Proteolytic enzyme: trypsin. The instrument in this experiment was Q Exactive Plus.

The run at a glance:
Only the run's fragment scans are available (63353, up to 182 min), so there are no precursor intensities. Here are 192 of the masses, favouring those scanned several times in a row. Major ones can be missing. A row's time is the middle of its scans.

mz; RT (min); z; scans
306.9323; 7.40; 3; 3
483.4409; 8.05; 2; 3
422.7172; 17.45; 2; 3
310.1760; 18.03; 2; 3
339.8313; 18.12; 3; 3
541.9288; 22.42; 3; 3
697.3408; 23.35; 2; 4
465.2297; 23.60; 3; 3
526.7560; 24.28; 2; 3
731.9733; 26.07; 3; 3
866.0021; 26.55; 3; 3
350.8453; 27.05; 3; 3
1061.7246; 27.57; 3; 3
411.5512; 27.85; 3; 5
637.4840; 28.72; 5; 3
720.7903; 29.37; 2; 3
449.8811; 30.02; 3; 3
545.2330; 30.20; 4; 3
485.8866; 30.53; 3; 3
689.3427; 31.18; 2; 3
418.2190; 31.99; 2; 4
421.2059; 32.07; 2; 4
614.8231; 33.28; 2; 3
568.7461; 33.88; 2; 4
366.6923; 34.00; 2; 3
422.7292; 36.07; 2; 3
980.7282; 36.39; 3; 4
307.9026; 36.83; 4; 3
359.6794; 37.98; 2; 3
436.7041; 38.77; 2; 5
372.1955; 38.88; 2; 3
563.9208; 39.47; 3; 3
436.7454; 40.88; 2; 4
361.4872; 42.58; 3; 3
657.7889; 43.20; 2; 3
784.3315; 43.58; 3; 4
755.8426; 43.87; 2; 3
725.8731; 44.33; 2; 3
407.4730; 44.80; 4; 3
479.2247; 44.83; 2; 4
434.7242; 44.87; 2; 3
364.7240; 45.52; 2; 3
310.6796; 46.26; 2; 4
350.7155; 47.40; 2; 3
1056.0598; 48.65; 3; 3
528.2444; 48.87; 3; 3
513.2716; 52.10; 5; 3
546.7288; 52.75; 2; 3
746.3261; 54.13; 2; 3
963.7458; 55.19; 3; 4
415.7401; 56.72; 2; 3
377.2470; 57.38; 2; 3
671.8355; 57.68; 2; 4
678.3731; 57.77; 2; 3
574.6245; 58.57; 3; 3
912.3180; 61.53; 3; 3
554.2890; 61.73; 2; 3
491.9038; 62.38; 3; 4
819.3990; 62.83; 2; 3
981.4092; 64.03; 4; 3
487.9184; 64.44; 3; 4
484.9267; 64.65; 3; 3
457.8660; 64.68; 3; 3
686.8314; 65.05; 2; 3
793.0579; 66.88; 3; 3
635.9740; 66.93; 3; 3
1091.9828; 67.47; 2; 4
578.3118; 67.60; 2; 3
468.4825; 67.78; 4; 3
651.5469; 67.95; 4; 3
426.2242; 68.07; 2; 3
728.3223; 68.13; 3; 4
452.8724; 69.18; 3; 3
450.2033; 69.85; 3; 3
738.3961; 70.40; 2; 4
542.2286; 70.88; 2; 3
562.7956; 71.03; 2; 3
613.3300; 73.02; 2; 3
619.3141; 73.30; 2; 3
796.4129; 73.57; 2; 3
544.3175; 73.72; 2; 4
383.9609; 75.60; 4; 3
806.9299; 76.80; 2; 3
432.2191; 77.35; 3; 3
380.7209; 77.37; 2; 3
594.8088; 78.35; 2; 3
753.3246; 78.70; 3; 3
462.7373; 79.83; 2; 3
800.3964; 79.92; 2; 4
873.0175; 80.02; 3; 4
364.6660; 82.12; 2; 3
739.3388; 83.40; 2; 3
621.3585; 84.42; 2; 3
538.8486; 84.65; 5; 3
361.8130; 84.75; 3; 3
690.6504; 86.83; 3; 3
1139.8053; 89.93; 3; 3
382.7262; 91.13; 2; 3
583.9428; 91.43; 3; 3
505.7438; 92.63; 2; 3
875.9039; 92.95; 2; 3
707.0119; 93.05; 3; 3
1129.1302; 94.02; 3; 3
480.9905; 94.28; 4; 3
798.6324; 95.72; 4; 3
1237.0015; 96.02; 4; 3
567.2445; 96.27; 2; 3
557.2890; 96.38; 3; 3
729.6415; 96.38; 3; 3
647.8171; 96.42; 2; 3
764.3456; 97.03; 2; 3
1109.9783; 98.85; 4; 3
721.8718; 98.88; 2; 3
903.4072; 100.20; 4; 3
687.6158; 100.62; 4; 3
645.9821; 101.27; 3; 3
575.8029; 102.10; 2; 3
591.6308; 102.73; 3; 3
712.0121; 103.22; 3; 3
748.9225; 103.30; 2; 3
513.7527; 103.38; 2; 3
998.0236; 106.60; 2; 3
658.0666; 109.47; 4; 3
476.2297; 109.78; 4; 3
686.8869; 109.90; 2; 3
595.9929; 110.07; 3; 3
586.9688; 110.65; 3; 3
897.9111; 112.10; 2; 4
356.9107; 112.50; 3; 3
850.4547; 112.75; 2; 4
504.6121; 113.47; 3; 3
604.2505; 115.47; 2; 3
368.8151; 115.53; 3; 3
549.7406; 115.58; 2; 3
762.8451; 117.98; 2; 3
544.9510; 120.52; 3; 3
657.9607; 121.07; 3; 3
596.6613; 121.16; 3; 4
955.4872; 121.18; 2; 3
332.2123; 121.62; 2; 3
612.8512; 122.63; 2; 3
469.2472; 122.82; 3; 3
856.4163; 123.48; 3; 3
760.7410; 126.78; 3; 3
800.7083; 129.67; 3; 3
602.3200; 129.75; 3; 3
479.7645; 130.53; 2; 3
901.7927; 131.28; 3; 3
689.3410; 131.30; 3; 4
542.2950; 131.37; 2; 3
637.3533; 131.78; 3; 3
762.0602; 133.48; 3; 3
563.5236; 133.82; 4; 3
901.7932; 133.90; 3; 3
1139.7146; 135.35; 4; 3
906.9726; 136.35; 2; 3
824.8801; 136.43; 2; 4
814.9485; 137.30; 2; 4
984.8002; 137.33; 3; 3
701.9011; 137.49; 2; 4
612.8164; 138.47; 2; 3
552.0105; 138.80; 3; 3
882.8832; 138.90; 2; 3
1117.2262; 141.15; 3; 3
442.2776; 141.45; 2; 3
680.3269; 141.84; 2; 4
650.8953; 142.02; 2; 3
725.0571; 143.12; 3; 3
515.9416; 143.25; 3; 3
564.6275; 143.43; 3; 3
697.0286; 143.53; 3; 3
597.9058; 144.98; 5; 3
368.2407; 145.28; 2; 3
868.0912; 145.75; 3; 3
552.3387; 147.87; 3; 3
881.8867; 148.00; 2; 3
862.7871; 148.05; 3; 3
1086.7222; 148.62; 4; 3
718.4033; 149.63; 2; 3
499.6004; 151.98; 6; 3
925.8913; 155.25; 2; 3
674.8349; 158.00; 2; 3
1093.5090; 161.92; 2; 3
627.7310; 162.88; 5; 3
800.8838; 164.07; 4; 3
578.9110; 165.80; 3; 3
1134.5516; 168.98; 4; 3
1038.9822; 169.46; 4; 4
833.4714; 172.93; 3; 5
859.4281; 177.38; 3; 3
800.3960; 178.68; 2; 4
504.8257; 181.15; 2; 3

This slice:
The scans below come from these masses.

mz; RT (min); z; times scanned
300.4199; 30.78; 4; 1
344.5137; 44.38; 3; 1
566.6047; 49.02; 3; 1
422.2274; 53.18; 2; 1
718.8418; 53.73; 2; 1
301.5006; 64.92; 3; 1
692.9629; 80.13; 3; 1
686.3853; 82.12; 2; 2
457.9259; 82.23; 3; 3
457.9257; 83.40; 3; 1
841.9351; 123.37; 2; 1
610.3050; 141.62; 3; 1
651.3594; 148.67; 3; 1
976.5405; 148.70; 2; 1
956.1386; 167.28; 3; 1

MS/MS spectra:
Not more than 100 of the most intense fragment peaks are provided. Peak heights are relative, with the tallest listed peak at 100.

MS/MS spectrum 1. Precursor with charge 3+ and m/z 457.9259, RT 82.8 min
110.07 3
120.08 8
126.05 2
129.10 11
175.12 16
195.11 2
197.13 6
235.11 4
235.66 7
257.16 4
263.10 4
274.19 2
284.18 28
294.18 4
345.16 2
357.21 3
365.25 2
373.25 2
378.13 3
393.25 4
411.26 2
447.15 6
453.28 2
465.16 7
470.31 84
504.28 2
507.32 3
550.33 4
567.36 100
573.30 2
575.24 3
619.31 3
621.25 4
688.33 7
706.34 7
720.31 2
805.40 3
Annotation: 175.12 = y1 +R | 274.19 = y2 +V | 373.25 = y3 +V | 470.31 = y4 +P | 235.66 = y4++ | 567.36 = y5 +P | 284.18 = y5++ | 357.21 = b3 +LKD | 504.28 = b4 +F | 619.31 = b5 +D | 706.34 = b6 +S | 805.40 = b7 +V | 257.16 = y2-NH3 | 453.28 = y4-NH3 | 550.33 = y5-NH3 | 688.33 = b6-H2O | 345.16 = b6-NH3++ | 195.11 = internal-PP | 197.13 = internal-VP | 235.11 = internal-DF-CO | 263.10 = internal-DF | 294.18 = internal-VPP | 378.13 = internal-DFD | 393.25 = internal-VPPV | 465.16 = internal-DFDS | 120.08 = F immonium
Match: LKDFDSVPPVVR
Probability: 99%

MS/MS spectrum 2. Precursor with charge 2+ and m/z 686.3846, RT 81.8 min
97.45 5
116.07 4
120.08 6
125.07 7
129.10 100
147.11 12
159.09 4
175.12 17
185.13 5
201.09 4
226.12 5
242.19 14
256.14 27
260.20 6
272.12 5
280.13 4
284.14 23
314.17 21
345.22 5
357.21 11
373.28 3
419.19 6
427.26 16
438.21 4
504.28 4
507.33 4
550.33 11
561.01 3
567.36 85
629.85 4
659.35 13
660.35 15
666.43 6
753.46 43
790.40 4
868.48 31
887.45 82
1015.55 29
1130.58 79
The same neutral mass as scan 1, in a different charge state. The peaks in common include scan 1's b3, b4, y1 and y5.
Annotation: 175.12 = y1 +R | 567.36 = y5 | 666.43 = y6 +V | 753.46 = y7 +S | 868.48 = y8 +D | 1015.55 = y9 +F | 1130.58 = y10 +D | 629.85 = y11++ +K | 242.19 = b2 +LK | 357.21 = b3 +D | 504.28 = b4 +F | 550.33 = y5-NH3 | 120.08 = F immonium
Match: LKDFDSVPPVVR
Probability: 99%

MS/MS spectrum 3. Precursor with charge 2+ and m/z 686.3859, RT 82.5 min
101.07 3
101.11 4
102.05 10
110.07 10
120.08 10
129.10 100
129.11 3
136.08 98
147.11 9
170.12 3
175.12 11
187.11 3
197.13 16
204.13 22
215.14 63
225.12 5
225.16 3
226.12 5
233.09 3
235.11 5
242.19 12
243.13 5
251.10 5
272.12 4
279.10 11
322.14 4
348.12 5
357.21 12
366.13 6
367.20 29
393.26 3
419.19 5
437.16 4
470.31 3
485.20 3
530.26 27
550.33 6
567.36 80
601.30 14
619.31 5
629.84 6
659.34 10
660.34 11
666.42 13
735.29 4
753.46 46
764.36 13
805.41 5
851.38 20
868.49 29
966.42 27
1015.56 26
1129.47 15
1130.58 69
The same neutral mass as scan 1, at another charge and at about the same time. Shared peaks include scan 1's b3, b5, b7, y1, y4 and y5.
Annotation: 175.12 = y1 +R | 470.31 = y4 +PVV | 567.36 = y5 +P | 666.42 = y6 +V | 753.46 = y7 +S | 868.49 = y8 +D | 1015.56 = y9 +F | 1130.58 = y10 +D | 629.84 = y11++ +K | 242.19 = b2 +LK | 357.21 = b3 +D | 619.31 = b5 +FD | 805.41 = b7 +SV | 550.33 = y5-NH3 | 225.16 = b2-NH3 | 601.30 = b5-H2O | 101.11 = K immonium | 120.08 = F immonium | 129.11 = R immonium
Match: LKDFDSVPPVVR
Probability: 99%

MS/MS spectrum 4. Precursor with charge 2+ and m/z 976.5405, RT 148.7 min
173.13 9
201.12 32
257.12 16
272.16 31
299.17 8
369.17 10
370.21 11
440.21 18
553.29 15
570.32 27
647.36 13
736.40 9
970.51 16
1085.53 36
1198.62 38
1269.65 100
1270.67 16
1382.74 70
Annotation: 647.36 = y6 | 970.51 = y9 +SHV | 1085.53 = y10 +D | 1198.62 = y11 +I | 1269.65 = y12 +A | 1382.74 = y13 +I | 201.12 = b2 +SL | 272.16 = b3 +A | 570.32 = b6 +ANL | 440.21 = b5-NH3 | 553.29 = b6-NH3 | 173.13 = a2 | 257.12 = internal-AAN | 299.17 = internal-ANL | 370.21 = internal-LAAN
Match: SLAANLIAIDSHVLC[+57.0215]GAVK
Probability: 90%

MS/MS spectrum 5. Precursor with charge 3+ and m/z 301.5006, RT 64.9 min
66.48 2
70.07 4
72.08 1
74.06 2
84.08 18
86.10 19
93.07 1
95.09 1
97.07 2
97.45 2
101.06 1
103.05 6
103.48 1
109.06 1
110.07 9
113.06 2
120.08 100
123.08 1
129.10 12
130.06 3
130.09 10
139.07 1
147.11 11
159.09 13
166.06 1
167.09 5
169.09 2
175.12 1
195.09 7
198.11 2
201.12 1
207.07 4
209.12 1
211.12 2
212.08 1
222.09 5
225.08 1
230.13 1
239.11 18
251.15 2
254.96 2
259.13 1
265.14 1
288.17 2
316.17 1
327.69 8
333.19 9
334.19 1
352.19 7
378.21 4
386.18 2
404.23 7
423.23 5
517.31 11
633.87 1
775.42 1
Annotation: 147.11 = y1 +K | 74.06 = y1++ | 333.19 = y2 +W | 404.23 = y3 +A | 517.31 = y4 +L | 327.69 = y5++ +H | 378.21 = y6++ +T | 386.18 = b3 +FTH | 129.10 = y1-H2O | 130.09 = y1-NH3 | 316.17 = y2-NH3 | 211.12 = internal-TH-CO | 239.11 = internal-TH | 251.15 = internal-HL | 352.19 = internal-THL | 423.23 = internal-THLA | 84.08 = K-NH3 immonium | 86.10 = L/I immonium | 110.07 = H immonium | 120.08 = F immonium | 159.09 = W immonium
Match: FTHLAWK
Probability: 99%

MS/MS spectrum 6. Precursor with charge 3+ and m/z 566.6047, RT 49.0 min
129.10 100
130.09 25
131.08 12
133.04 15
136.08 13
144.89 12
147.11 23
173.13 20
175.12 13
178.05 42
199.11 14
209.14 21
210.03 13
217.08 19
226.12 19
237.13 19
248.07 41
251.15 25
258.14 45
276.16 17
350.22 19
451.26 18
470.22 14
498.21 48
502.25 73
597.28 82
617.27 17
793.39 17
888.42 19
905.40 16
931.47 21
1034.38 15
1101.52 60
Annotation: 147.11 = y1 +K | 276.16 = y2 +E | 502.25 = y4 +PE | 617.27 = y5 +D | 905.40 = y7 +C[+57.0215]K | 1101.52 = y9 +PV | 248.07 = b2 +SC[+57.0215] | 498.21 = b4 +LH | 597.28 = b5 +V | 793.39 = b7 +PV | 129.10 = y1-H2O | 130.09 = y1-NH3 | 258.14 = y2-H2O | 470.22 = a4 | 209.14 = internal-HV-CO | 237.13 = internal-HV | 251.15 = internal-LH | 350.22 = internal-LHV | 133.04 = C(cam) immonium
Match: SC[+57.0215]LHVPVC[+57.0215]KDPEEK
Probability: 99%

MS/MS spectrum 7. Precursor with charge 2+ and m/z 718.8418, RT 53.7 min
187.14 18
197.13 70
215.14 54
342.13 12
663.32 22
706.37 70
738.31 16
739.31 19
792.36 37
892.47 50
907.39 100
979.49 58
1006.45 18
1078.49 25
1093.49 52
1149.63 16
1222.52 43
Annotation: 663.32 = y5 | 792.36 = y6 +E | 907.39 = y7 +D | 1006.45 = y8 +V | 1093.49 = y9 +S | 1222.52 = y10 +E | 215.14 = b2 +LT | 197.13 = b2-H2O | 187.14 = a2
Match: LTESVDESC[+57.0215]IQR
Probability: 90%

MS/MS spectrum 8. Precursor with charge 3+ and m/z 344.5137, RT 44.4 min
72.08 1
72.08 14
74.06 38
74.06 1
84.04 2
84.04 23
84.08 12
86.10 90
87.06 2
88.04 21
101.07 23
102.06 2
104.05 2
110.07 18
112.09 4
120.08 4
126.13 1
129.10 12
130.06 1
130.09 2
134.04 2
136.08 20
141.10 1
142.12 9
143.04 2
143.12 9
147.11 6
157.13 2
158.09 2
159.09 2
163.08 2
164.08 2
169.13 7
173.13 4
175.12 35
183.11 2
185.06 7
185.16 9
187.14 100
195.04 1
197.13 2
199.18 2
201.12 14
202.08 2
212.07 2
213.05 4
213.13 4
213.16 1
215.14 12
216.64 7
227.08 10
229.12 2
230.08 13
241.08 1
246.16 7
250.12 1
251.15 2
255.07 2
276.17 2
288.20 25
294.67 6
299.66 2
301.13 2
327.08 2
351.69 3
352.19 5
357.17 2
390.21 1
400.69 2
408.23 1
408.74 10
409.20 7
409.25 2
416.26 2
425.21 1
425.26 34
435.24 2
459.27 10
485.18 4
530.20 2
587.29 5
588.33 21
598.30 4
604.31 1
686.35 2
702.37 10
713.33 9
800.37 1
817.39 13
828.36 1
Annotation: 175.12 = y1 +R | 288.20 = y2 +L | 425.26 = y3 +H | 213.13 = y3++ | 588.33 = y4 +Y | 294.67 = y4++ | 702.37 = y5 +N | 351.69 = y5++ | 817.39 = y6 +D | 409.20 = y6++ | 215.14 = b2 +TI | 158.09 = y1-NH3 | 408.23 = y3-NH3 | 800.37 = y6-NH3 | 400.69 = y6-NH3++ | 197.13 = b2-H2O | 74.06 = a1 | 187.14 = a2 | 201.12 = internal-ID-CO | 202.08 = internal-DN-CO | 229.12 = internal-ID | 230.08 = internal-DN | 251.15 = internal-HL | 301.13 = internal-YH | 530.20 = internal-DNYH | 86.10 = L/I immonium | 87.06 = N immonium | 88.04 = D immonium | 110.07 = H immonium | 112.09 = R-NH3 immonium | 136.08 = Y immonium
Match: TIDNYHLR
Probability: 99%

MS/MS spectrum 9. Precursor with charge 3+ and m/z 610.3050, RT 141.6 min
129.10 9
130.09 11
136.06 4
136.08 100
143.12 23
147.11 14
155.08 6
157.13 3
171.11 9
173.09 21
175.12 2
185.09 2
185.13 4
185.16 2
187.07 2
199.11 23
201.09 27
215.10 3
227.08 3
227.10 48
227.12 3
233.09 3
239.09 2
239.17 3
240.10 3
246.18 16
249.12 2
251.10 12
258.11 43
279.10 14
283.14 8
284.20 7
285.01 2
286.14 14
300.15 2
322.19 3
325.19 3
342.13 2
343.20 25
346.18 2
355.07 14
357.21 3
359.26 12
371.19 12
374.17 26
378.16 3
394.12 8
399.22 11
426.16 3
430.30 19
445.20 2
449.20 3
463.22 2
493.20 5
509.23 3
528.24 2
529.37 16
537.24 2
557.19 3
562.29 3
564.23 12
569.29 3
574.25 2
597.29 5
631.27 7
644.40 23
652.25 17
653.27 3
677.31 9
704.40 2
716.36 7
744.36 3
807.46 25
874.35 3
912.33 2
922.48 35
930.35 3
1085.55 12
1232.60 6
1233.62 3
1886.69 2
Annotation: 147.11 = y1 +K | 246.18 = y2 +V | 359.26 = y3 +L | 430.30 = y4 +A | 529.37 = y5 +V | 644.40 = y6 +D | 807.46 = y7 +Y | 922.48 = y8 +D | 1085.55 = y9 +Y | 201.09 = b2 +AE | 258.11 = b3 +G | 371.19 = b4 +I | 597.29 = b6 +PE | 744.36 = b7 +F | 129.10 = y1-H2O | 130.09 = y1-NH3 | 240.10 = b3-H2O | 173.09 = a2 | 343.20 = a4 | 569.29 = a6 | 716.36 = a7 | 143.12 = internal-GI-CO | 157.13 = internal-AL-CO | 171.11 = internal-GI | 185.13 = internal-AL | 187.07 = internal-EG | 199.11 = internal-PE-CO | 215.10 = internal-DV | 227.10 = internal-PE | 251.10 = internal-YD-CO | 279.10 = internal-YD | 284.20 = internal-VAL | 286.14 = internal-DVA | 300.15 = internal-EGI | 374.17 = internal-PEF | 378.16 = internal-YDV | 394.12 = internal-DYD | 399.22 = internal-DVAL | 426.16 = internal-FYD | 449.20 = internal-YDVA | 557.19 = internal-YDYD | 652.25 = internal-PEFYD | 136.08 = Y immonium
Match: AEGIPEFYDYDVALVK
Probability: 99%

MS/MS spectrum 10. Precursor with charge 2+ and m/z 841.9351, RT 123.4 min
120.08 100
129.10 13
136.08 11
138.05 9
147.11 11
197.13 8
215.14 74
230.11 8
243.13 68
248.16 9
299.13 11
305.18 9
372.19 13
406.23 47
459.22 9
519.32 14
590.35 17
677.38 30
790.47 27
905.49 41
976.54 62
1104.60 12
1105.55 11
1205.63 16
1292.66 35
Annotation: 147.11 = y1 +K | 248.16 = y2 +T | 305.18 = y3 +G | 406.23 = y4 +T | 519.32 = y5 +I | 590.35 = y6 +A | 677.38 = y7 +S | 790.47 = y8 +L | 905.49 = y9 +D | 976.54 = y10 +A | 1104.60 = y11 +Q | 1205.63 = y12 +T | 1292.66 = y13 +S | 243.13 = b2 +EL | 129.10 = y1-H2O | 372.19 = b3-H2O | 215.14 = a2 | 230.11 = internal-TQ | 120.08 = F immonium
Match: ELFSTQADLSAITGTK picked at isotope +1
Probability: 99%

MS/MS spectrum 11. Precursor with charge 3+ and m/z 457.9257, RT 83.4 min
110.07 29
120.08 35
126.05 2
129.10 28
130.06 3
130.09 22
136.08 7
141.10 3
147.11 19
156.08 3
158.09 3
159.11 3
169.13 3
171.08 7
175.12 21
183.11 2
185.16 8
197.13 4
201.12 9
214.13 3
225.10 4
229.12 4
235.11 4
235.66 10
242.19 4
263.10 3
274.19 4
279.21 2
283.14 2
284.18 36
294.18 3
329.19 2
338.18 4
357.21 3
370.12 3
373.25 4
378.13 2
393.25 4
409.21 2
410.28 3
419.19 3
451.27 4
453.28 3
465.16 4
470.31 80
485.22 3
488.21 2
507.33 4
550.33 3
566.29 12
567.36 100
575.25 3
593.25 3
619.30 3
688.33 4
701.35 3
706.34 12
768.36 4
Same precursor as scan 1. The peaks in common include scan 1's b6, y1, y2, y3, y4, y4++, y5 and y5++.
Annotation: 175.12 = y1 +R | 274.19 = y2 +V | 373.25 = y3 +V | 470.31 = y4 +P | 235.66 = y4++ | 567.36 = y5 +P | 284.18 = y5++ | 242.19 = b2 +LK | 357.21 = b3 +D | 619.30 = b5 +FD | 706.34 = b6 +S | 158.09 = y1-NH3 | 453.28 = y4-NH3 | 550.33 = y5-NH3 | 688.33 = b6-H2O | 169.13 = internal-VP-CO | 197.13 = internal-VP | 235.11 = internal-DF-CO | 263.10 = internal-DF | 294.18 = internal-VPP | 378.13 = internal-DFD | 393.25 = internal-VPPV | 465.16 = internal-DFDS | 120.08 = F immonium
Match: LKDFDSVPPVVR
Probability: 99%

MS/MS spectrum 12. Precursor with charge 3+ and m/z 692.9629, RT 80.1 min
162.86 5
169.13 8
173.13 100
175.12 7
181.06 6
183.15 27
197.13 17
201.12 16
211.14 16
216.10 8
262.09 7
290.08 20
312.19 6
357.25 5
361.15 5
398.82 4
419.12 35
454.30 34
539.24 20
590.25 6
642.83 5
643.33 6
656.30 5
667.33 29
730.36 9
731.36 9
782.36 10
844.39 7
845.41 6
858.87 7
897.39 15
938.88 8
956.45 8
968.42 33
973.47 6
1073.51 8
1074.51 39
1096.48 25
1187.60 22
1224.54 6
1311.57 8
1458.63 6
Annotation: 175.12 = y1 +R | 539.24 = y4 +GC[+57.0215]F | 667.33 = y5 +K | 782.36 = y6 +D | 897.39 = y7 +D | 968.42 = y8 +A | 1096.48 = y9 +Q | 1224.54 = y10 +Q | 1311.57 = y11 +S | 656.30 = y11++ | 1458.63 = y12 +F | 858.87 = y14++ +EE | 938.88 = y15++ +C[+57.0215] | 201.12 = b2 +SI | 361.15 = b3 +C[+57.0215] | 173.13 = a2 | 216.10 = internal-SQ | 262.09 = internal-C[+57.0215]E-CO | 290.08 = internal-C[+57.0215]E | 419.12 = internal-C[+57.0215]EE
Match: SIC[+57.0215]EEFSQQADDKGC[+57.0215]FR
Probability: 99%

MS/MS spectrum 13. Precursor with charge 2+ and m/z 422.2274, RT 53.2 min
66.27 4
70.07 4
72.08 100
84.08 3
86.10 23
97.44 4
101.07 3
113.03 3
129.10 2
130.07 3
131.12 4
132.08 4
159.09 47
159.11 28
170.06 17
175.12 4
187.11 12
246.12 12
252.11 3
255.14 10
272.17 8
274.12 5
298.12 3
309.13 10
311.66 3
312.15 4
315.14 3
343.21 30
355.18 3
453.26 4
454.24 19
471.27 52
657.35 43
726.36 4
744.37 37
Annotation: 175.12 = y1 +R | 272.17 = y2 +P | 343.21 = y3 +A | 471.27 = y4 +Q | 657.35 = y5 +W | 744.37 = y6 +S | 187.11 = b2 +VS | 255.14 = y2-NH3 | 453.26 = y4-H2O | 454.24 = y4-NH3 | 726.36 = y6-H2O | 355.18 = b3-H2O | 159.11 = a2 | 246.12 = internal-SW-CO | 274.12 = internal-SW | 315.14 = internal-WQ | 70.07 = P immonium | 72.08 = V immonium | 101.07 = Q immonium | 159.09 = W immonium
Match: VSWQAPR
Probability: 99%

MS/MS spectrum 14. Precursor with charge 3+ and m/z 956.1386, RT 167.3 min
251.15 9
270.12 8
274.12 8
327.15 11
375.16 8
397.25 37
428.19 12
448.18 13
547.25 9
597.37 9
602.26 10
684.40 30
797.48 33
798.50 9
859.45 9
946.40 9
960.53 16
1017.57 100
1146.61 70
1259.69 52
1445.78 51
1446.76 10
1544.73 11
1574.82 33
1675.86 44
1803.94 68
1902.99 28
Annotation: 397.25 = y3 +HLK | 597.37 = y5 +SL | 684.40 = y6 +S | 797.48 = y7 +L | 960.53 = y8 +Y | 1017.57 = y9 +G | 1146.61 = y10 +E | 1259.69 = y11 +L | 1445.78 = y12 +W | 1574.82 = y13 +E | 1675.86 = y14 +T | 1803.94 = y16 +GA | 1902.99 = y17 +V | 327.15 = b3-H2O | 428.19 = b4-H2O | 946.40 = b10-H2O | 251.15 = internal-LH | 274.12 = internal-SW | 375.16 = internal-SWT
Match: ASWTAGDFGAVGATEWLEGYLSSLHLK
Probability: 99%

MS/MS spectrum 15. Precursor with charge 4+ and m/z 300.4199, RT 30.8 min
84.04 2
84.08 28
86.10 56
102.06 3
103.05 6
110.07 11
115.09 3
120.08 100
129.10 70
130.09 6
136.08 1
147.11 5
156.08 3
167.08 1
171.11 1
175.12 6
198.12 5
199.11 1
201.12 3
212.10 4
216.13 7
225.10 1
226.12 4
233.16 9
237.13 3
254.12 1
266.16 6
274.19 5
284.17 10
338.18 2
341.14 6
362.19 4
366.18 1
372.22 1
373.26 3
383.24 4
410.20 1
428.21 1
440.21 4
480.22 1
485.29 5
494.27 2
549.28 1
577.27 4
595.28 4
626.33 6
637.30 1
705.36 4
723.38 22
Annotation: 147.11 = y1 +K | 284.17 = y2 +H | 383.24 = y3 +V | 626.33 = y5 +NE | 723.38 = y6 +P | 362.19 = y6++ | 129.10 = y1-H2O | 130.09 = y1-NH3 | 266.16 = y2-H2O | 494.27 = y4-H2O | 705.36 = y6-H2O | 233.16 = a2 | 198.12 = internal-SK-H2O | 201.12 = internal-IS | 212.10 = internal-PN | 216.13 = internal-SK | 237.13 = internal-VH | 341.14 = internal-PNE | 366.18 = internal-EVH | 440.21 = internal-PNEV | 480.22 = internal-NEVH | 577.27 = internal-PNEVH | 84.04 = E-H2O immonium | 84.08 = K-NH3 immonium | 86.10 = L/I immonium | 102.06 = E immonium | 110.07 = H immonium | 120.08 = F immonium
Match: FISKPNEVHK
Probability: 99%

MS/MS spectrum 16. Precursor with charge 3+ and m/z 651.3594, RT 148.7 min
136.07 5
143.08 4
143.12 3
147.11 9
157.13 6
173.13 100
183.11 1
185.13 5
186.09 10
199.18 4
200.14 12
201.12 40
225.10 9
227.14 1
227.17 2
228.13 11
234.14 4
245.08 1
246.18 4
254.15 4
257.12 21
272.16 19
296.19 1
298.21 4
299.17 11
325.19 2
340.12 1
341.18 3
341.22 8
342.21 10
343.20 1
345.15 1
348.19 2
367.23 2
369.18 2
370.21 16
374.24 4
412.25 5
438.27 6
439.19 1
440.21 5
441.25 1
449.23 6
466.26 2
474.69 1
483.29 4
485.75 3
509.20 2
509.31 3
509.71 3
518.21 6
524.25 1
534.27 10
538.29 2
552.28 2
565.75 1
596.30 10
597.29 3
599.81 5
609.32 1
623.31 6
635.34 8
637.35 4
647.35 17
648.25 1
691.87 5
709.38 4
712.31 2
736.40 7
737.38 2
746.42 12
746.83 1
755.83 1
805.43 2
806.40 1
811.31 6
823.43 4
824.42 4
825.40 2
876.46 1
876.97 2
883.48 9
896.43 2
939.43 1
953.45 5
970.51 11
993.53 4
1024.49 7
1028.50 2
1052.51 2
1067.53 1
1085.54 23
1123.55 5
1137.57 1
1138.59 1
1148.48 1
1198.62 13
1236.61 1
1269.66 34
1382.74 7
Same neutral mass as scan 4, in a different charge state and at about the same time. Shared peaks include scan 4's b2, b3, y6, y9, y10, y11, y12 and y13.
Annotation: 147.11 = y1 +K | 246.18 = y2 +V | 374.24 = y4 +GA | 534.27 = y5 +C[+57.0215] | 647.35 = y6 +L | 746.42 = y7 +V | 883.48 = y8 +H | 970.51 = y9 +S | 1085.54 = y10 +D | 1198.62 = y11 +I | 599.81 = y11++ | 1269.66 = y12 +A | 635.34 = y12++ | 1382.74 = y13 +I | 691.87 = y13++ | 805.43 = y15++ +NL | 201.12 = b2 +SL | 272.16 = b3 +A | 343.20 = b4 +A | 1067.53 = y10-H2O | 183.11 = b2-H2O | 254.15 = b3-H2O | 325.19 = b4-H2O | 440.21 = b5-NH3 | 173.13 = a2 | 143.08 = internal-AA | 157.13 = internal-LA-CO | 185.13 = internal-LA | 186.09 = internal-AN | 199.18 = internal-LI-CO | 200.14 = internal-NL-CO | 225.10 = internal-SH | 227.17 = internal-LI | 228.13 = internal-NL | 257.12 = internal-AAN | 298.21 = internal-LIA | 299.17 = internal-ANL | 340.12 = internal-DSH | 341.22 = internal-NLI | 370.21 = internal-LAAN | 412.25 = internal-ANLI | 439.19 = internal-DSHV
Match: SLAANLIAIDSHVLC[+57.0215]GAVK
Probability: 99%

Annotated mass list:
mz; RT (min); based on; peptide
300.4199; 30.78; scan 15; FISKPNEVHK
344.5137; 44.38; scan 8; TIDNYHLR
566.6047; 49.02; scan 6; SC[+57.0215]LHVPVC[+57.0215]KDPEEK
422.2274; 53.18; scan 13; VSWQAPR
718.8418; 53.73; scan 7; LTESVDESC[+57.0215]IQR
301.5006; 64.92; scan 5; FTHLAWK
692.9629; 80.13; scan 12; SIC[+57.0215]EEFSQQADDKGC[+57.0215]FR
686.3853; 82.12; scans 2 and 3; LKDFDSVPPVVR
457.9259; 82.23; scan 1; LKDFDSVPPVVR
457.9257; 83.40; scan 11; LKDFDSVPPVVR
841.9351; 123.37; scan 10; ELFSTQADLSAITGTK picked at isotope +1
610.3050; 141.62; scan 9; AEGIPEFYDYDVALVK
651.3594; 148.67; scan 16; SLAANLIAIDSHVLC[+57.0215]GAVK
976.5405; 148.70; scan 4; SLAANLIAIDSHVLC[+57.0215]GAVK
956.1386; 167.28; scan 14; ASWTAGDFGAVGATEWLEGYLSSLHLK